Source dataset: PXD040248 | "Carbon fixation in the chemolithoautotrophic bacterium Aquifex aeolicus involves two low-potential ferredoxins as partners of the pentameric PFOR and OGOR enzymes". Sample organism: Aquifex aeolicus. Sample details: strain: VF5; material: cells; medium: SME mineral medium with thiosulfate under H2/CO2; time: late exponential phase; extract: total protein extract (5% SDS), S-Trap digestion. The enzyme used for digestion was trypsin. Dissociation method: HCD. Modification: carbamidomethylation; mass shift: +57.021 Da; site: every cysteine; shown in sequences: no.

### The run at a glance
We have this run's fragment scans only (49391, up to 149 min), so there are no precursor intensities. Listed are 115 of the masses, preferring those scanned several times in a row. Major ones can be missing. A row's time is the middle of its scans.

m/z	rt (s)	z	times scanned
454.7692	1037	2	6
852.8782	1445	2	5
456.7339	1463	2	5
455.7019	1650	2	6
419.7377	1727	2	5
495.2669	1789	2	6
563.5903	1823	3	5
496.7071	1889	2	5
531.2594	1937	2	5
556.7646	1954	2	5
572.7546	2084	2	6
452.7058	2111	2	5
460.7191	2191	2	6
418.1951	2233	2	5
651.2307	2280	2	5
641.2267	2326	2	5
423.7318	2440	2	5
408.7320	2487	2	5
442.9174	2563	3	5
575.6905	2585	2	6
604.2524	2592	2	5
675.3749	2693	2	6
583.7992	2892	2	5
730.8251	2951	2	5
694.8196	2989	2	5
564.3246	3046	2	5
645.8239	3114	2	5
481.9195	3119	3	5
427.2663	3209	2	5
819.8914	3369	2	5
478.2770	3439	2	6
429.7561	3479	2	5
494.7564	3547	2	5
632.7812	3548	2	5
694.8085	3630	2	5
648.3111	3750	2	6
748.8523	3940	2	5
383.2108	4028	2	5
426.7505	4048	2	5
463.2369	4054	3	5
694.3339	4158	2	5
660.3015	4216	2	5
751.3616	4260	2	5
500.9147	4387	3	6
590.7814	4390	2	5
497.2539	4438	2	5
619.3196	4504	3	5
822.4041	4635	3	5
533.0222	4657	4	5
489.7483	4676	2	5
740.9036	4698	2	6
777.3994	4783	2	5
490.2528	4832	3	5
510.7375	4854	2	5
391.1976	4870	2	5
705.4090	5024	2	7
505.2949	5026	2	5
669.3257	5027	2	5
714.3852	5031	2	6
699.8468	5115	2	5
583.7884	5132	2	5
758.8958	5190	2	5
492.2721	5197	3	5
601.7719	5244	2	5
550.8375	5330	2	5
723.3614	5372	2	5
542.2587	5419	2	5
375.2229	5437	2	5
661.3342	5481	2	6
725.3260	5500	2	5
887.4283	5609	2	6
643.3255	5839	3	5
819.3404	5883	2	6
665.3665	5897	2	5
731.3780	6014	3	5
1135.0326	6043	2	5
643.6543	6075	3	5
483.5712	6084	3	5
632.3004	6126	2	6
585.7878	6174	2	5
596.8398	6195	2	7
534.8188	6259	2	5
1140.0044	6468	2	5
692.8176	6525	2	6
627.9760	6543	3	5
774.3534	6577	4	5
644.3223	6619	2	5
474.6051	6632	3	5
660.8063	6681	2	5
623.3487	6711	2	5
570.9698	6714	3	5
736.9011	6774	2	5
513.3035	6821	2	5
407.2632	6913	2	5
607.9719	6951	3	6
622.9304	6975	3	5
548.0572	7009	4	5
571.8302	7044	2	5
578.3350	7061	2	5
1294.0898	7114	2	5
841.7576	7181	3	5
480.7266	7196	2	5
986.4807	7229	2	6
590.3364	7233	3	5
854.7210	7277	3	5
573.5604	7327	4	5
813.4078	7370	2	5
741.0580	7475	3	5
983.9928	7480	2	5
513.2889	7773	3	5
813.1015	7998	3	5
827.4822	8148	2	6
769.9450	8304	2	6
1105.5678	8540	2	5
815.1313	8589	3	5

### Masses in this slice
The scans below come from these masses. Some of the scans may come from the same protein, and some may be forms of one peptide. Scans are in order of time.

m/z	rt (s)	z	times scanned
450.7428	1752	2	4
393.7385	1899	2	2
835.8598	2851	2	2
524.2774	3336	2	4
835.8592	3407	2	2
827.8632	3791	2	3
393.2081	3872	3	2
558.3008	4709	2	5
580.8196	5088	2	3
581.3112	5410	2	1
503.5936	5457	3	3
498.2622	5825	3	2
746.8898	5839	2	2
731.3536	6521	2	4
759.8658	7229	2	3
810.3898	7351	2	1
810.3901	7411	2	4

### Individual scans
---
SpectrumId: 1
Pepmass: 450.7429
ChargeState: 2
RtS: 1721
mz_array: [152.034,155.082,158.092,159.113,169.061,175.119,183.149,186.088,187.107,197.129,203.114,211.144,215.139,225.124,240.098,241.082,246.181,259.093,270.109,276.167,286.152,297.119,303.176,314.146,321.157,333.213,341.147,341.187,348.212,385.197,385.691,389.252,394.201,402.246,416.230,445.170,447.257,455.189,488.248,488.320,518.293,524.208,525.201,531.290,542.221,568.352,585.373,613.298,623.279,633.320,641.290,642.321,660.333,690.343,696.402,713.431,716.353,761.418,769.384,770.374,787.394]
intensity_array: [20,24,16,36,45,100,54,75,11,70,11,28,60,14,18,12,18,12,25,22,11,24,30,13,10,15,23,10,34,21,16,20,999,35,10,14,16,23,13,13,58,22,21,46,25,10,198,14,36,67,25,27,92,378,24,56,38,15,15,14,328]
Potential peptides: {"IPGDANSVK": "99%"}
Protein: Flavocytochrome C sulfide dehydrogenase (dhsU, O66598)
Ions assigned: 394.201 [y8^2+], 690.343 [y7], 787.394 [y8], 186.088 [AN internal], 633.320 [y6], 518.293 [y5], 183.149 [a2], 159.113 [SV-28 internal], 211.144 [b2], 542.221 [PGDANS internal], 270.109 [PGD internal], 155.082 [PG internal], 455.189 [PGDAN internal], 341.147 [PGDA internal], 385.197 [y8-18^2+], 246.181 [y2], 385.691 [y8-17^2+], 158.092 [AN-28 internal], 447.257 [y4], 769.384 [y8-18], 333.213 [y3], 770.374 [y8-17], 187.107 [SV internal]

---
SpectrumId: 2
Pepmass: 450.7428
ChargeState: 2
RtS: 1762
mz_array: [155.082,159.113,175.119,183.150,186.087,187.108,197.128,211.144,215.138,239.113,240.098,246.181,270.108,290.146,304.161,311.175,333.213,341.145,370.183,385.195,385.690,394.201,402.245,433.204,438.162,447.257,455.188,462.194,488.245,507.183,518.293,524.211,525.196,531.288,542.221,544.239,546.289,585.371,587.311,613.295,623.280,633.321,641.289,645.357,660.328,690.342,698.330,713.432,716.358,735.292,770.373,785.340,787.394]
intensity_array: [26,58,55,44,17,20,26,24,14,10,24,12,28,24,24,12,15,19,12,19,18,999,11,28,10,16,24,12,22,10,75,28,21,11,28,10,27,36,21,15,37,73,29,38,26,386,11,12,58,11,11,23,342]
Same precursor as scan 1. Shared peaks include that scan's y2, y3, y4, y5, y6, y7, y8 and y8^2+.
Potential peptides: {"IPGDANSVK": "99%"}
Protein: Flavocytochrome C sulfide dehydrogenase (dhsU, O66598)
Ions assigned: 394.201 [y8^2+], 690.342 [y7], 787.394 [y8], 518.293 [y5], 633.321 [y6], 159.113 [SV-28 internal], 183.150 [a2], 542.221 [PGDANS internal], 270.108 [PGD internal], 155.082 [PG internal], 211.144 [b2], 455.188 [PGDAN internal], 187.108 [SV internal], 385.195 [y8-18^2+], 341.145 [PGDA internal], 385.690 [y8-17^2+], 186.087 [AN internal], 447.257 [y4], 333.213 [y3], 246.181 [y2], 770.373 [y8-17]

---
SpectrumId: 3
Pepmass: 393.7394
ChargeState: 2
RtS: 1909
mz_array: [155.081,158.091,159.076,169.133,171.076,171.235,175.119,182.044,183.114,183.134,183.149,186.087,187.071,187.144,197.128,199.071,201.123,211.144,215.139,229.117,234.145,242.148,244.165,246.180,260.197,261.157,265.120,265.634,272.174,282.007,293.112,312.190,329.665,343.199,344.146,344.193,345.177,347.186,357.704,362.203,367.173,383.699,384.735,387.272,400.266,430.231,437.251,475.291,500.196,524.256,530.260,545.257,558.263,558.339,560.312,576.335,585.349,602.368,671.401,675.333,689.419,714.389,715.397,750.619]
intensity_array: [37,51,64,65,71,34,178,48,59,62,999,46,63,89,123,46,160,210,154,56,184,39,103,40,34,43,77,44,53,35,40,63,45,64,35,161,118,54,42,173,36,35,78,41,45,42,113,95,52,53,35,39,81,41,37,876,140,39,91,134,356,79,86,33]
Potential peptides: {"PITLQSK": "98%"}
Protein: Flavocytochrome C sulfide dehydrogenase (dhsU, O66598)
Ions assigned: 183.149 [a2], 576.335 [y5], 689.419 [y6], 211.144 [b2], 234.145 [y2], 362.203 [y3], 344.193 [y3-18], 215.139 [IT internal], 197.128 [IT-18 internal], 345.177 [y3-17], 475.291 [y4], 187.144 [IT-28 internal], 384.735 [precursor-18^2+], 343.199 [TLQ internal], 312.190 [b3], 430.231 [TLQS internal], 242.148 [LQ internal]

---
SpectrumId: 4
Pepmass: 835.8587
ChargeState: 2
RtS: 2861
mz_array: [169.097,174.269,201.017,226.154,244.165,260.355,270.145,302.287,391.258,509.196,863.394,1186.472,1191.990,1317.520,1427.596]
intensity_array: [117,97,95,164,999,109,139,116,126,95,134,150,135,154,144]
Potential peptides: {"APTNTCYSM(+15.99)VNGDPK": "90%"}
Protein: Flavocytochrome C sulfide dehydrogenase (dhsU, O66598)
Ions assigned: 244.165 [y2], 226.154 [y2-18], 270.145 [b3], 863.394 [y8], 169.097 [b2]

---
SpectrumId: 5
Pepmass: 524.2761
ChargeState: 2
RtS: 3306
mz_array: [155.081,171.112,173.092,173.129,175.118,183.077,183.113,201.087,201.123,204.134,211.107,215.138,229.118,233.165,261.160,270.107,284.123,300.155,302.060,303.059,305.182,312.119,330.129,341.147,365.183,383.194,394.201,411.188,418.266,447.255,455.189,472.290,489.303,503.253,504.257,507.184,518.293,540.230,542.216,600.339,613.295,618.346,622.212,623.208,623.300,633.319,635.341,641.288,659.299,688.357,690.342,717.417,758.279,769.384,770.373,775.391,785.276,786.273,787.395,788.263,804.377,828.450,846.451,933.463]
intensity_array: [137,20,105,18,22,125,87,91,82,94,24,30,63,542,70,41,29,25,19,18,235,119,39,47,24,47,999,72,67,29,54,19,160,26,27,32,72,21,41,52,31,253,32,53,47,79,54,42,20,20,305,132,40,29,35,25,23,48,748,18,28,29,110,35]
Compared with scan 1, the neutral mass is about 147.07 Da heavier. Recurring here: that scan's y4, y5, y6, y7, y8 and y8^2+.
Potential peptides: {"FIPGDANSVK": "95%"}
Protein: Flavocytochrome C sulfide dehydrogenase (dhsU, O66598)
Ions assigned: 394.201 [y8^2+], 787.395 [y8], 233.165 [a2], 690.342 [y7], 155.081 [PG internal], 633.319 [y6], 518.293 [y5], 261.160 [b2], 455.189 [PGDAN internal], 341.147 [PGDA internal], 383.194 [IPGD internal], 270.107 [PGD internal], 770.373 [y8-17], 769.384 [y8-18], 447.255 [y4]
Apparently also in the isolation window: EAEVEAITGK, 2+, precursor 523.77. Ions: 201.087 [b2], 204.134 [y2], 305.182 [y3], 330.129 [b3], 418.266 [y4], 489.303 [y5], 618.346 [y6], 717.417 [y7], 846.451 [y8]

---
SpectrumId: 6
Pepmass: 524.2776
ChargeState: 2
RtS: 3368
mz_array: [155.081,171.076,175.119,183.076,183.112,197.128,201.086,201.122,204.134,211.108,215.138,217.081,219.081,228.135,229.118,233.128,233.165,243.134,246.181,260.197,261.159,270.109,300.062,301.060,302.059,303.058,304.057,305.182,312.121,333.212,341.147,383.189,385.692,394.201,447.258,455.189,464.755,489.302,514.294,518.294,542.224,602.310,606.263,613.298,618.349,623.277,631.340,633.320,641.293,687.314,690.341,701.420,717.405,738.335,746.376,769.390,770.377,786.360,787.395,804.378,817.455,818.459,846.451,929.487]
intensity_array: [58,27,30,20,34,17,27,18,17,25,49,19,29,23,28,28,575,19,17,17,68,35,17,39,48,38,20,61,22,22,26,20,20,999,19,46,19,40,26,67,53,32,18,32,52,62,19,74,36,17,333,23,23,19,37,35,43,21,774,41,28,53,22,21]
Same precursor as scan 5. Recurring here: that scan's b2, y4, y5, y6, y7, y8 and y8^2+.
Potential peptides: {"FIPGDANSVK": "99%"}
Protein: Flavocytochrome C sulfide dehydrogenase (dhsU, O66598)
Ions assigned: 394.201 [y8^2+], 787.395 [y8], 233.165 [a2], 690.341 [y7], 633.320 [y6], 261.159 [b2], 518.294 [y5], 155.081 [PG internal], 542.224 [PGDANS internal], 455.189 [PGDAN internal], 770.377 [y8-17], 769.390 [y8-18], 270.109 [PGD internal], 341.147 [PGDA internal], 333.212 [y3], 383.189 [IPGD internal], 385.692 [y8-17^2+], 447.258 [y4], 246.181 [y2]

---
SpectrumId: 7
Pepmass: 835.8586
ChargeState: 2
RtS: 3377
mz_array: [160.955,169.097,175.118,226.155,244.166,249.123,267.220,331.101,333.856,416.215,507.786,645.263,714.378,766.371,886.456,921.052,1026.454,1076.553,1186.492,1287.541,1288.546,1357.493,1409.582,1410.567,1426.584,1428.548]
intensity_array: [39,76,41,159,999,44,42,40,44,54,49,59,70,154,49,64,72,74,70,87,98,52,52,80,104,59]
Potential peptides: {"APTNTCYSM(+15.99)VNGDPK": "90%"}
Protein: Flavocytochrome C sulfide dehydrogenase (dhsU, O66598)
Ions assigned: 244.166 [y2], 226.155 [y2-18], 1288.546 [y11 iso1], 1287.541 [y11], 169.097 [b2], 1026.454 [y9], 1186.492 [y10], 645.263 [b6], 416.215 [y4]

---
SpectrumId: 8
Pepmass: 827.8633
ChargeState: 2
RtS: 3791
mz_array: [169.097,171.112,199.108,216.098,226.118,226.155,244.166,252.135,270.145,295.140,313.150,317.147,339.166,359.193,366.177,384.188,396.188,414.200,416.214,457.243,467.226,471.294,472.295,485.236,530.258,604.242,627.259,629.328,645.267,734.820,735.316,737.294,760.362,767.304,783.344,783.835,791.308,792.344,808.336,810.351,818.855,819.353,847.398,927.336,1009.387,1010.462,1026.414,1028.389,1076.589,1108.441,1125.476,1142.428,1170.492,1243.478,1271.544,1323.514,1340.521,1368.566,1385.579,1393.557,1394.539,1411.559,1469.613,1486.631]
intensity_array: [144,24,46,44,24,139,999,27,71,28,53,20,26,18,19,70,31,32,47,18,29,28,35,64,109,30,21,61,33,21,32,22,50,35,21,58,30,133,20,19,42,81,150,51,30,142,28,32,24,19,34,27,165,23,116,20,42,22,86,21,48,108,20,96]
Relative to scan 7, this peptide measures about 15.99 Da lighter. The peaks in common include scan 7's b2, b6, y2 and y4. Shifted by that mass: that scan's y9 to 1010.462, y10 to 1170.492, y11 to 1271.544.
Potential peptides: {"APTNTCYSMVNGDPK": "99%"}
Protein: Flavocytochrome C sulfide dehydrogenase (dhsU, O66598)
Ions assigned: 244.166 [y2], 1170.492 [y10], 847.398 [y8], 169.097 [b2], 1010.462 [y9], 226.155 [y2-18], 792.344 [y14^2+], 1271.544 [y11], 530.258 [y5], 1411.559 [b13], 1486.631 [y13], 1385.579 [y12], 819.353 [precursor-17^2+], 270.145 [b3], 384.188 [b4], 485.236 [b5], 629.328 [y6], 783.835 [y14-17^2+], 313.150 [PTN internal], 760.362 [y7], 1394.539 [b13-17], 416.214 [y4], 199.108 [PT internal], 216.098 [TN internal], 818.855 [precursor-18^2+], 1125.476 [b10], 645.267 [b6], 414.200 [PTNT internal], 735.316 [y13-18^2+ iso1], 791.308 [b7-17], 467.226 [b5-18], 295.140 [PTN-18 internal], 252.135 [b3-18], 171.112 [PT-28 internal], 737.294 [PTNTCY internal], 1368.566 [y12-17], 1393.557 [b13-18], 783.344 [y14-18^2+], 627.259 [b6-18], 734.820 [y13-18^2+], 1469.613 [y13-17], 317.147 [TNT internal], 808.336 [b7], 366.177 [b4-18], 1108.441 [b10-17], 457.243 [a5], 359.193 [y3]

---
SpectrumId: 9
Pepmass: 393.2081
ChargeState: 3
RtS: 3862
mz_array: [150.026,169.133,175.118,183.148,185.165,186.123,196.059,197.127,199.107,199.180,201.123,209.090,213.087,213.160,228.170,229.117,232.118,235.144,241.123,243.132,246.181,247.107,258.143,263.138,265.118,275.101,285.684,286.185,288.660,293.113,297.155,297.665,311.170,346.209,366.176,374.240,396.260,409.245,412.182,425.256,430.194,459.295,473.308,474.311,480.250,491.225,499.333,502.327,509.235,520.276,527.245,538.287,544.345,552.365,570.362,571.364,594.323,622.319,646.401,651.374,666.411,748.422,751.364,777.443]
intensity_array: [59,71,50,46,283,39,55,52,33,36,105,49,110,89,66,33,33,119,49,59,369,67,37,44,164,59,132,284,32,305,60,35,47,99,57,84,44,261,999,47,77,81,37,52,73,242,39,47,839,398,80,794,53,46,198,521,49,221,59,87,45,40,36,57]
Potential peptides: {"EGKDPLEYVK": "99%"}
Protein: Flavocytochrome C sulfide dehydrogenase (dhsU, O66598)
Ions assigned: 412.182 [b4-18], 509.235 [b5-18], 538.287 [y4], 520.276 [y4-18], 246.181 [y2], 293.113 [EY internal], 409.245 [y3], 622.319 [b6-18], 265.118 [EY-28 internal], 235.144 [YV-28 internal], 213.087 [DP internal], 651.374 [y5], 527.245 [b5], 430.194 [b4], 228.170 [y2-18], 297.155 [b3-18], 275.101 [EY-18 internal], 243.132 [LE internal], 263.138 [YV internal], 748.422 [y6], 186.123 [GK internal], 751.364 [b7-18]

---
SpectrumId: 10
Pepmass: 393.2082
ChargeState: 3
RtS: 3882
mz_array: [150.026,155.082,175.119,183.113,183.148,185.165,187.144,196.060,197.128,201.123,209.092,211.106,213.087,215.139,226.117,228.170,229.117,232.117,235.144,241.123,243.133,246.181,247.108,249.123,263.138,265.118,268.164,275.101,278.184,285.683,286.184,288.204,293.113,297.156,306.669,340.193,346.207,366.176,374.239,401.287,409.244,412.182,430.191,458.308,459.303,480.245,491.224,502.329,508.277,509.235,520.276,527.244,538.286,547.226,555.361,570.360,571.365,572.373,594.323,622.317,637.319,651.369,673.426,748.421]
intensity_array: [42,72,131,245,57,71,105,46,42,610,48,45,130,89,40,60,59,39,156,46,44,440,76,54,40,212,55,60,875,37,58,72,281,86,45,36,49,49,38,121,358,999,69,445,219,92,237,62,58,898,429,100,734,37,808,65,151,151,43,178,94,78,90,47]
Same precursor as scan 9 and at about the same time. Recurring here: scan 9's b4, b5, y2, y3, y4, y5 and y6.
Potential peptides: {"EGKDPLEYVK": "99%"}
Protein: Flavocytochrome C sulfide dehydrogenase (dhsU, O66598)
Ions assigned: 412.182 [b4-18], 509.235 [b5-18], 538.286 [y4], 246.181 [y2], 520.276 [y4-18], 409.244 [y3], 622.317 [b6-18], 527.244 [b5], 297.156 [b3-18], 651.369 [y5], 430.191 [b4], 228.170 [y2-18], 748.421 [y6]

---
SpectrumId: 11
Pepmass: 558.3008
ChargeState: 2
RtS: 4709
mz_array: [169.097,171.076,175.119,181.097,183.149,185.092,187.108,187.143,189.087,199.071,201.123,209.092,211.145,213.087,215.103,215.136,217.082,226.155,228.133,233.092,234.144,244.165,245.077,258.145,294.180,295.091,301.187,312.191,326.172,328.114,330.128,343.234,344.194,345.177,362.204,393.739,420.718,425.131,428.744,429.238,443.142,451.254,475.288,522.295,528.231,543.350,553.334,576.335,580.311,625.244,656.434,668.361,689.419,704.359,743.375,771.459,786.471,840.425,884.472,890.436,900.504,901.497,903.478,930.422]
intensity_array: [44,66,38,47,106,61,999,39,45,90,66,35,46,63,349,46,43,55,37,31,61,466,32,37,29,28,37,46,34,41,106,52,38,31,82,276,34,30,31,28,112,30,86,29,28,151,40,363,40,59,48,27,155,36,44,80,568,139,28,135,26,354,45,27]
Against scan 3, the neutral mass is about 329.12 Da heavier. Recurring here: scan 3's y2, y3, y4, y5 and y6.
Potential peptides: {"DVDPITLQSK": "99%"}
Protein: Flavocytochrome C sulfide dehydrogenase (dhsU, O66598)
Ions assigned: 187.108 [a2], 786.471 [y7], 576.335 [y5], 901.497 [y8], 215.103 [b2], 393.739 [y7^2+], 689.419 [y6], 330.128 [b3], 183.149 [PI-28 internal], 475.288 [y4], 362.204 [y3], 213.087 [DP internal], 234.144 [y2], 185.092 [DP-28 internal], 211.145 [PI internal], 312.191 [PIT internal], 553.334 [PITLQ internal], 344.194 [y3-18], 326.172 [DPI internal], 345.177 [y3-17], 451.254 [y8^2+], 294.180 [PIT-18 internal], 884.472 [y8-17]

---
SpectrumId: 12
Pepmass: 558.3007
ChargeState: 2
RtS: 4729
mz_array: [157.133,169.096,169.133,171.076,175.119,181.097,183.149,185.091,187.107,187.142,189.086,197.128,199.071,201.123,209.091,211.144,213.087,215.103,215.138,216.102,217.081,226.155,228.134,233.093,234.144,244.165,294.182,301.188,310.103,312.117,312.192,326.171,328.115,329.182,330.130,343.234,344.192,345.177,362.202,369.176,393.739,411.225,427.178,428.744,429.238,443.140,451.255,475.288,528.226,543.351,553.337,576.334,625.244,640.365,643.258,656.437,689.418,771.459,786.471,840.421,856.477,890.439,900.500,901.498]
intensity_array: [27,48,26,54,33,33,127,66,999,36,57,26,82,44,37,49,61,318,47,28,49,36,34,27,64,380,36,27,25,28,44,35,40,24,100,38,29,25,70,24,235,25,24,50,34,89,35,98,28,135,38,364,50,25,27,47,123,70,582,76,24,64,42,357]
Same precursor as scan 11 and at about the same time. The peaks in common include scan 11's y3, y4, y5, y6, y7, y7^2+, y8 and y8^2+.
Potential peptides: {"DVDPITLQSK": "99%"}
Protein: Flavocytochrome C sulfide dehydrogenase (dhsU, O66598)
Ions assigned: 187.107 [a2], 786.471 [y7], 576.334 [y5], 901.498 [y8], 215.103 [b2], 393.739 [y7^2+], 183.149 [PI-28 internal], 689.418 [y6], 330.130 [b3], 475.288 [y4], 362.202 [y3], 185.091 [DP-28 internal], 234.144 [y2], 213.087 [DP internal], 211.144 [PI internal], 215.138 [IT internal], 312.192 [PIT internal], 553.337 [PITLQ internal], 294.182 [PIT-18 internal], 187.142 [IT-28 internal], 326.171 [DPI internal], 451.255 [y8^2+], 344.192 [y3-18], 312.117 [b3-18], 197.128 [IT-18 internal], 640.365 [PITLQS internal], 345.177 [y3-17], 329.182 [LQS internal], 427.178 [b4]

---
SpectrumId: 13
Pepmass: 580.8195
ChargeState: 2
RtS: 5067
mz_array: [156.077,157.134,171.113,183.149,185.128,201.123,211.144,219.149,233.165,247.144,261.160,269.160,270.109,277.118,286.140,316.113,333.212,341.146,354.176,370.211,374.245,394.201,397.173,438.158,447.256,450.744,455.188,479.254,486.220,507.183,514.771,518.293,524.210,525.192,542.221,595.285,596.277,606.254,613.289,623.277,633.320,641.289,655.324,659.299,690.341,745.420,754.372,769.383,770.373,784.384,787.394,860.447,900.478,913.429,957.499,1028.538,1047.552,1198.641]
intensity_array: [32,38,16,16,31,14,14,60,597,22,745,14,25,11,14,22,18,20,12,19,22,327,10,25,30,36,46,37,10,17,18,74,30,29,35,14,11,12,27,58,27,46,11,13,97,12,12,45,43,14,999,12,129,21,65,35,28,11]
Relative to scan 6, the neutral mass is about 113.08 Da heavier. The peaks in common include that scan's y3, y4, y5, y6, y7, y8 and y8^2+. Shifted by that mass: that scan's b2 to 374.245 (b3 here).
Potential peptides: {"IFIPGDANSVK": "99%"}
Protein: Flavocytochrome C sulfide dehydrogenase (dhsU, O66598)
Ions assigned: 787.394 [y8], 261.160 [b2], 233.165 [a2], 394.201 [y8^2+], 900.478 [y9], 690.341 [y7], 518.293 [y5], 455.188 [PGDAN internal], 769.383 [y8-18], 770.373 [y8-17], 450.744 [y9^2+], 542.221 [PGDANS internal], 447.256 [y4], 1047.552 [y10], 633.320 [y6], 270.109 [PGD internal], 374.245 [b3], 341.146 [PGDA internal], 333.212 [y3], 183.149 [IP-28 internal], 211.144 [IP internal]

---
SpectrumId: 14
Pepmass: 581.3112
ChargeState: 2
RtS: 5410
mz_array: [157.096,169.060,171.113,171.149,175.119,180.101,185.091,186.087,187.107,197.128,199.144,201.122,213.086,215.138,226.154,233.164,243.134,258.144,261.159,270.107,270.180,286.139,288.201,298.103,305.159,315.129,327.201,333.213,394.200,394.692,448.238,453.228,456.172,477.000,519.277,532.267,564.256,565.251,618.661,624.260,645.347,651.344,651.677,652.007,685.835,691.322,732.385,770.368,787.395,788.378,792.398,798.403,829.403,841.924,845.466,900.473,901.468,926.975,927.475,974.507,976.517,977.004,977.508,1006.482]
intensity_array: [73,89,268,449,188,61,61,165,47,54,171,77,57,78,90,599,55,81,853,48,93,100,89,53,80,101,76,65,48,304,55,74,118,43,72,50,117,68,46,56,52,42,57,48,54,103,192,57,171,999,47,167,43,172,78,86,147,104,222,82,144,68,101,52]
Against scan 13, the neutral mass is about 0.98 Da heavier. Recurring here: that scan's b2 and y3. Shifted by that mass, divided by the ion's charge: scan 13's y4 to 448.238, y5 to 519.277, y7 to 691.322, y8 to 788.378, y8^2+ to 394.692.
Potential peptides: {"IFIPGDAN(+0.98)SVK": "99%"}
Protein: Flavocytochrome C sulfide dehydrogenase (dhsU, O66598)
Ions assigned: 788.378 [y8], 261.159 [b2], 233.164 [a2], 394.692 [y8^2+], 901.468 [y9], 456.172 [PGDAN(+0.98) internal], 691.322 [y7], 519.277 [y5], 333.213 [y3], 770.368 [y8-18], 448.238 [y4], 270.107 [PGD internal], 829.403 [b8]

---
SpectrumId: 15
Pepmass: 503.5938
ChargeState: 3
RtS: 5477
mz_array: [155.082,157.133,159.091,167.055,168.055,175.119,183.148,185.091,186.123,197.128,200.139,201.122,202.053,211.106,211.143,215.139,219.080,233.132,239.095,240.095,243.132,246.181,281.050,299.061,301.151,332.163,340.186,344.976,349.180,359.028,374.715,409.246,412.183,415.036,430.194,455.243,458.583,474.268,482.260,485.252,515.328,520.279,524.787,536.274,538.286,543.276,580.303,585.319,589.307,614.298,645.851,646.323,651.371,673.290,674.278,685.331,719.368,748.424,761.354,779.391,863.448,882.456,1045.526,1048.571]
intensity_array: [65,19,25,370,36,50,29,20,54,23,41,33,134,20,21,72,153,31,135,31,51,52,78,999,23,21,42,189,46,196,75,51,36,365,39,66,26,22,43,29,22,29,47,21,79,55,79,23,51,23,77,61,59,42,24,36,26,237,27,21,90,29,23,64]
Relative to scan 10, the neutral mass is about 331.16 Da heavier. The peaks in common include that scan's y2, y3, y4, y5 and y6. Moved by the same mass: scan 10's b4 to 761.354 (b7 here).
Potential peptides: {"AM(+15.99)IEGKDPLEYVK": "99%"}
Protein: Flavocytochrome C sulfide dehydrogenase (dhsU, O66598)
Ions assigned: 748.424 [y6], 219.080 [b2], 863.448 [y7], 580.303 [y10-18^2+], 538.286 [y4], 645.851 [y11^2+], 374.715 [y6^2+], 155.082 [b2-64], 1048.571 [y9], 646.323 [b6], 651.371 [y5], 246.181 [y2], 409.246 [y3], 589.307 [y10^2+], 524.787 [y9^2+], 482.260 [precursor-64^3+], 340.186 [PLE internal], 430.194 [EGKD internal], 520.279 [y4-18], 761.354 [b7], 719.368 [y12^2+], 301.151 [GKD internal], 332.163 [b3]

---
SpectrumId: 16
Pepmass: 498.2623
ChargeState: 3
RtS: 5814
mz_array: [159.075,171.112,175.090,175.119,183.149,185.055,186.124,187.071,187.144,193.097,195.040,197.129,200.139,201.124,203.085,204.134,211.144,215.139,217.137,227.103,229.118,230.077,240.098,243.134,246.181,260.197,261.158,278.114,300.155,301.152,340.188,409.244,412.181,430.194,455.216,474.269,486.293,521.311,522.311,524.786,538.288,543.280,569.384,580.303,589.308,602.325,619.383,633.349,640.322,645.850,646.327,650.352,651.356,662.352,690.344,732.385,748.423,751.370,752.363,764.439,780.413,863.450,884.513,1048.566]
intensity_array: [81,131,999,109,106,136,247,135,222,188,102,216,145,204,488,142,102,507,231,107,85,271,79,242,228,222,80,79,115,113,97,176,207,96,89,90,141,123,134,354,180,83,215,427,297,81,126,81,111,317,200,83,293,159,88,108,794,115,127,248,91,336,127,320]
Relative to scan 15, the neutral mass is about 15.99 Da lighter. Recurring here: scan 15's y3, y4, y6, y7, y9, y9^2+, y10^2+ and y11^2+. Shifted by that mass: scan 15's b2 to 203.085.
Potential peptides: {"AMIEGKDPLEYVK": "99%"}
Protein: Flavocytochrome C sulfide dehydrogenase (dhsU, O66598)
Ions assigned: 175.090 [a2], 748.423 [y6], 203.085 [b2], 580.303 [y10-18^2+], 524.786 [y9^2+], 863.450 [y7], 1048.566 [y9], 645.850 [y11^2+], 589.308 [y10^2+], 246.181 [y2], 538.288 [y4], 409.244 [y3], 300.155 [IEG internal], 301.152 [GKD internal], 340.188 [PLE internal], 430.194 [EGKD internal], 455.216 [DPLE internal]

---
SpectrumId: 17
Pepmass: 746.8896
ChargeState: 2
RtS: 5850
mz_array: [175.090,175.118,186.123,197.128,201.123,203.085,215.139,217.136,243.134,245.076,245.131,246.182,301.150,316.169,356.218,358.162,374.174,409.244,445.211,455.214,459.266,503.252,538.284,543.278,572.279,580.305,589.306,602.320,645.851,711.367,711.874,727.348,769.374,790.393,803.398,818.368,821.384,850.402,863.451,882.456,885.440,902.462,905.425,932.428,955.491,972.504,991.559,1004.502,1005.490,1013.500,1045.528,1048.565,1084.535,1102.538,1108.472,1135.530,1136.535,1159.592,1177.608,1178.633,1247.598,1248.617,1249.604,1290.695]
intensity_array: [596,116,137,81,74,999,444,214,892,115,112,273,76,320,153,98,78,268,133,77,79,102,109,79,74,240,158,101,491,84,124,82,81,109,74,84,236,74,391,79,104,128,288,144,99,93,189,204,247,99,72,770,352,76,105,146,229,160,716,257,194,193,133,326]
Same neutral mass as scan 16, in a different charge state. Recurring here: scan 16's b2, y2, y3, y4, y7, y9, y10^2+ and y11^2+.
Potential peptides: {"AMIEGKDPLEYVK": "99%"}
Protein: Flavocytochrome C sulfide dehydrogenase (dhsU, O66598)
Ions assigned: 203.085 [b2], 243.134 [IE internal], 1048.565 [y9], 1177.608 [y10], 175.090 [a2], 645.851 [y11^2+], 215.139 [IE-28 internal], 863.451 [y7], 1084.535 [b10], 1290.695 [y11], 316.169 [b3], 246.182 [y2], 409.244 [y3], 580.305 [y10-18^2+], 217.136 [MI-28 internal], 1247.598 [b11], 1159.592 [y10-18], 589.306 [y10^2+], 186.123 [GK internal], 445.211 [b4], 711.874 [y12^2+ iso1], 245.131 [MI internal], 538.284 [y4], 503.252 [PLEY internal], 602.320 [PLEYV internal], 955.491 [b9], 711.367 [y12^2+], 727.348 [b7-18], 374.174 [MIE internal], 455.214 [DPLE internal], 301.150 [GKD internal]

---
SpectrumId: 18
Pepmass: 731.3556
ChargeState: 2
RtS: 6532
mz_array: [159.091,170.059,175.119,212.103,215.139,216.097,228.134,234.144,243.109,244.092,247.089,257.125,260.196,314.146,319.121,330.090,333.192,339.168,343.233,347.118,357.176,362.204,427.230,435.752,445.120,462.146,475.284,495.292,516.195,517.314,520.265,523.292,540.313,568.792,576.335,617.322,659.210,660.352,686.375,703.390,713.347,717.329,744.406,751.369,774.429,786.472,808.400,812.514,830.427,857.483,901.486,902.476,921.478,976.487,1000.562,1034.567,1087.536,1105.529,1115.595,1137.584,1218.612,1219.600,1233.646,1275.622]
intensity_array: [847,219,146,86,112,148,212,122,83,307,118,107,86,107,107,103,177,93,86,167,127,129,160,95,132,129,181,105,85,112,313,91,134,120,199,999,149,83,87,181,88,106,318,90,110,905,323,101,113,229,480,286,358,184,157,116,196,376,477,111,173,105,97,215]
Compared with scan 11, the neutral mass is about 346.11 Da heavier. Recurring here: that scan's y2, y3, y4, y5 and y7.
Potential peptides: {"WCDVDPITLQSK": "99%"}
Protein: Flavocytochrome C sulfide dehydrogenase (dhsU, O66598)
Ions assigned: 786.472 [y7], 159.091 [imm W], 1115.595 [y10], 1275.622 [y11], 576.335 [y5], 475.284 [y4], 347.118 [b2], 1000.562 [y9], 462.146 [b3], 362.204 [y3], 234.144 [y2], 319.121 [a2]

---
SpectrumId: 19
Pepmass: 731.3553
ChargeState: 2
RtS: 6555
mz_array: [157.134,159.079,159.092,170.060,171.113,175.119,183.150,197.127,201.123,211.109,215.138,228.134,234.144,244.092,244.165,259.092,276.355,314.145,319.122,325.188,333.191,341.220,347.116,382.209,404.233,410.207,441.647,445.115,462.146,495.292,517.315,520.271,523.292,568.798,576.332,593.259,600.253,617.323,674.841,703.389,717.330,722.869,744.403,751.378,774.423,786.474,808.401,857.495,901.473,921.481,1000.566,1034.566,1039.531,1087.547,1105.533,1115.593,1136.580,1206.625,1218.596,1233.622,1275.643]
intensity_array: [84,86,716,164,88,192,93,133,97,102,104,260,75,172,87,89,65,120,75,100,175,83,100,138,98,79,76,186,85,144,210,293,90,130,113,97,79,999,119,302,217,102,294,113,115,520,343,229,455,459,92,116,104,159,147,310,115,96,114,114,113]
The same precursor as scan 18 and at about the same time. The peaks in common include scan 18's b2, b3, y2, y5, y7, y9, y10 and y11.
Potential peptides: {"WCDVDPITLQSK": "99%"}
Protein: Flavocytochrome C sulfide dehydrogenase (dhsU, O66598)
Ions assigned: 159.092 [imm W], 786.474 [y7], 1115.593 [y10], 576.332 [y5], 1275.643 [y11], 347.116 [b2], 1000.566 [y9], 462.146 [b3], 234.144 [y2], 319.122 [a2]

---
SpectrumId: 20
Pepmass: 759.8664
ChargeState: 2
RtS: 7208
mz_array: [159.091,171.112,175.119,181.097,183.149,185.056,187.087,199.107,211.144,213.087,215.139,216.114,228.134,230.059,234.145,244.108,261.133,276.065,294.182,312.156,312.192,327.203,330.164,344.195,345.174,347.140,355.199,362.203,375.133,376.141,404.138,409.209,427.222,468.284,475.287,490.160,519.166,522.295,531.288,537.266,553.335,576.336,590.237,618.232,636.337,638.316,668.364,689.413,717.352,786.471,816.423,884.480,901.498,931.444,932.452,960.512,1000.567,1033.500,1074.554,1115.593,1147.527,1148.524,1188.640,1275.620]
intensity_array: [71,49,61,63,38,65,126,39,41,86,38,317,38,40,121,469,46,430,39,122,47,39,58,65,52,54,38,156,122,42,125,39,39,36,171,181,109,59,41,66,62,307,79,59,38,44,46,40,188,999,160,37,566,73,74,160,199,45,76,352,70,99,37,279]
Relative to scan 18, this peptide measures about 57.02 Da heavier. Recurring here: scan 18's y2, y3, y4, y5, y7, y9, y10 and y11. Shifted by that mass: scan 18's b2 to 404.138 (b3 here), b3 to 519.166 (b4 here).
Potential peptides: {"GWCDVDPITLQSK": "99%"}
Protein: Flavocytochrome C sulfide dehydrogenase (dhsU, O66598)
Ions assigned: 786.471 [y7], 901.498 [y8], 244.108 [b2], 276.065 [CD internal], 1115.593 [y10], 216.114 [a2], 576.336 [y5], 1275.620 [y11], 1000.567 [y9], 490.160 [CDVD internal], 475.287 [y4], 362.203 [y3], 404.138 [b3], 312.156 [VDP internal], 375.133 [CDV internal], 234.145 [y2], 519.166 [b4], 213.087 [DP internal], 590.237 [a5], 159.091 [imm W], 344.195 [y3-18], 553.335 [PITLQ internal], 618.232 [b5], 345.174 [y3-17], 312.192 [PIT internal], 638.316 [y11^2+], 376.141 [a3], 211.144 [PI internal], 689.413 [y6], 294.182 [PIT-18 internal], 183.149 [PI-28 internal], 215.139 [IT internal], 884.480 [y8-17]

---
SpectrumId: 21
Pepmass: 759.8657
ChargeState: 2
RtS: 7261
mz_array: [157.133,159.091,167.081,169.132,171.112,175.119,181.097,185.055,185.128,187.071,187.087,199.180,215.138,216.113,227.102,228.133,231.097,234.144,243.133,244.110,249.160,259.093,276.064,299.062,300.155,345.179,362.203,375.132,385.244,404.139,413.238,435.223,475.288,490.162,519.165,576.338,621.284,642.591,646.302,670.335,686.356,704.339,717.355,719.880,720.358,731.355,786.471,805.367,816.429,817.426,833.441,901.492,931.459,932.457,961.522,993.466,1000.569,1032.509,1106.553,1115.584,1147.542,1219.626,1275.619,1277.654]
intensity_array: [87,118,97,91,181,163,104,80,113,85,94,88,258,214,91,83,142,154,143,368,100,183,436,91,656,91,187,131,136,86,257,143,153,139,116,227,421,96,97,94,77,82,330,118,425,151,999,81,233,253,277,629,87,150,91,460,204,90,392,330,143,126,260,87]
The same precursor as scan 20. Recurring here: scan 20's y3, y4, y5, y7, y8, y9, y10 and y11.
Potential peptides: {"GWCDVDPITLQSK": "99%"}
Protein: Flavocytochrome C sulfide dehydrogenase (dhsU, O66598)
Ions assigned: 786.471 [y7], 901.492 [y8], 244.110 [b2], 1115.584 [y10], 1275.619 [y11], 576.338 [y5], 216.113 [a2], 1000.569 [y9], 362.203 [y3], 234.144 [y2], 475.288 [y4], 731.355 [y12^2+], 490.162 [CDVD internal], 375.132 [CDV internal], 159.091 [imm W], 519.165 [b4], 345.179 [y3-17], 404.139 [b3]

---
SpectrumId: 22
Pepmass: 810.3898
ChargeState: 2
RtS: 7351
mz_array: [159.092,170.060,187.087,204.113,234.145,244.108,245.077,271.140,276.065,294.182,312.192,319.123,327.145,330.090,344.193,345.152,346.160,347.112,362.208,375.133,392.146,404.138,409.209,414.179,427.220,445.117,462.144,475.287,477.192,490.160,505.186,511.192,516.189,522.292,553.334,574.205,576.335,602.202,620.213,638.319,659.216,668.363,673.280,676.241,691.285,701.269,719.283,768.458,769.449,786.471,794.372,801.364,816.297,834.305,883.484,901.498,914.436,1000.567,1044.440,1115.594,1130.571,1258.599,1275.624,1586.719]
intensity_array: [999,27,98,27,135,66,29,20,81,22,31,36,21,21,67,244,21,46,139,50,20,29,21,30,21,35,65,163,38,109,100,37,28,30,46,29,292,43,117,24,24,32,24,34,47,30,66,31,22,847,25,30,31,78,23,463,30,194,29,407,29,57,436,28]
Relative to scan 20, this peptide measures about 101.05 Da heavier. Recurring here: that scan's y4, y5, y7, y8, y9, y10, y11 and y11^2+. Moved by the same mass: that scan's b2 to 345.152 (b3 here), b3 to 505.186 (b4 here), b4 to 620.213 (b5 here), b5 to 719.283 (b6 here).
Potential peptides: {"TGWCDVDPITLQSK": "99%"}
Protein: Flavocytochrome C sulfide dehydrogenase (dhsU, O66598)
Ions assigned: 159.092 [imm W], 786.471 [y7], 901.498 [y8], 1275.624 [y11], 1115.594 [y10], 576.335 [y5], 345.152 [b3], 1000.567 [y9], 475.287 [y4], 234.145 [y2], 620.213 [b5], 490.160 [CDVD internal], 505.186 [b4], 276.065 [CD internal], 834.305 [b7], 344.193 [y3-18], 719.283 [b6], 244.108 [GW internal], 462.144 [WCD internal], 375.133 [CDV internal], 691.285 [a6], 553.334 [PITLQ internal], 602.202 [b5-18], 477.192 [a4], 312.192 [PIT internal], 768.458 [y7-18], 816.297 [b7-18], 701.269 [b6-18], 404.138 [GWC internal], 1044.440 [b9], 638.319 [y11^2+], 883.484 [y8-18], 294.182 [PIT-18 internal], 769.449 [y7-17], 427.220 [DPIT internal], 327.145 [b3-18]

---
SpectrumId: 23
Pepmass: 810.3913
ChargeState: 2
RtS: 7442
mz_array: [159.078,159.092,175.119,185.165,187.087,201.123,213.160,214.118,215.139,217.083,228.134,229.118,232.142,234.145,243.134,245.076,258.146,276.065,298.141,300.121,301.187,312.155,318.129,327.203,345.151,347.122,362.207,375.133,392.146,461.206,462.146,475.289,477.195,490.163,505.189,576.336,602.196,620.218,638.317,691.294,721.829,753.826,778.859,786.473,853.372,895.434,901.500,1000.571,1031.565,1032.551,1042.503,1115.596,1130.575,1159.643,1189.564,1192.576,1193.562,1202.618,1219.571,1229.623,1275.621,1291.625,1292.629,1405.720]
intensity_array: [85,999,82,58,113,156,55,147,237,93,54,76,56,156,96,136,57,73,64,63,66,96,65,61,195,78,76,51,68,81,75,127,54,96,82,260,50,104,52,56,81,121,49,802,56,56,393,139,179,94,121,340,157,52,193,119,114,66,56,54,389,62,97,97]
Same precursor as scan 22, but 2 min later. Recurring here: that scan's y4, y5, y7, y8, y9, y10, y11 and y11^2+.
Potential peptides: {"TGWCDVDPITLQSK": "99%"}
Protein: Flavocytochrome C sulfide dehydrogenase (dhsU, O66598)
Ions assigned: 159.092 [imm W], 786.473 [y7], 901.500 [y8], 1275.621 [y11], 1115.596 [y10], 576.336 [y5], 215.139 [IT internal], 234.145 [y2], 1000.571 [y9], 475.289 [y4], 620.218 [b5], 312.155 [VDP internal], 490.163 [CDVD internal], 159.078 [b2], 505.189 [b4], 362.207 [y3], 462.146 [WCD internal], 276.065 [CD internal], 477.195 [a4], 638.317 [y11^2+], 375.133 [CDV internal], 602.196 [b5-18]

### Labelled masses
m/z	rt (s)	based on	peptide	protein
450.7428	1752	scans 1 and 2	IPGDANSVK	dhsU
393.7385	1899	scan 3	PITLQSK	dhsU
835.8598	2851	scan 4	APTNTCYSM(+15.99)VNGDPK	dhsU
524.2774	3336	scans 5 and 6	FIPGDANSVK	dhsU
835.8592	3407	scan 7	APTNTCYSM(+15.99)VNGDPK	dhsU
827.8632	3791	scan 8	APTNTCYSMVNGDPK	dhsU
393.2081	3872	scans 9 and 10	EGKDPLEYVK	dhsU
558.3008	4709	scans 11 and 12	DVDPITLQSK	dhsU
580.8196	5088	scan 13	IFIPGDANSVK	dhsU
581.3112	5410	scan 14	IFIPGDAN(+0.98)SVK	dhsU
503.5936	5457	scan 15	AM(+15.99)IEGKDPLEYVK	dhsU
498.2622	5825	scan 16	AMIEGKDPLEYVK	dhsU
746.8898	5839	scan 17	AMIEGKDPLEYVK	dhsU
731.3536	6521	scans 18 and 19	WCDVDPITLQSK	dhsU
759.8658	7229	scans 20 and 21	GWCDVDPITLQSK	dhsU
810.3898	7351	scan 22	TGWCDVDPITLQSK	dhsU
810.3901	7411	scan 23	TGWCDVDPITLQSK	dhsU

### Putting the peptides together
- Scans 1, 2, 3, 4, 5, 6, 7, 8, 9, 10, 11, 12, 13, 14, 15, 16, 17, 18, 19, 20, 21, 22 and 23: 11 peptides of Flavocytochrome C sulfide dehydrogenase (dhsU, O66598). These scans cover residues 308-321, 326-336 and 359-386 of its 436 residues.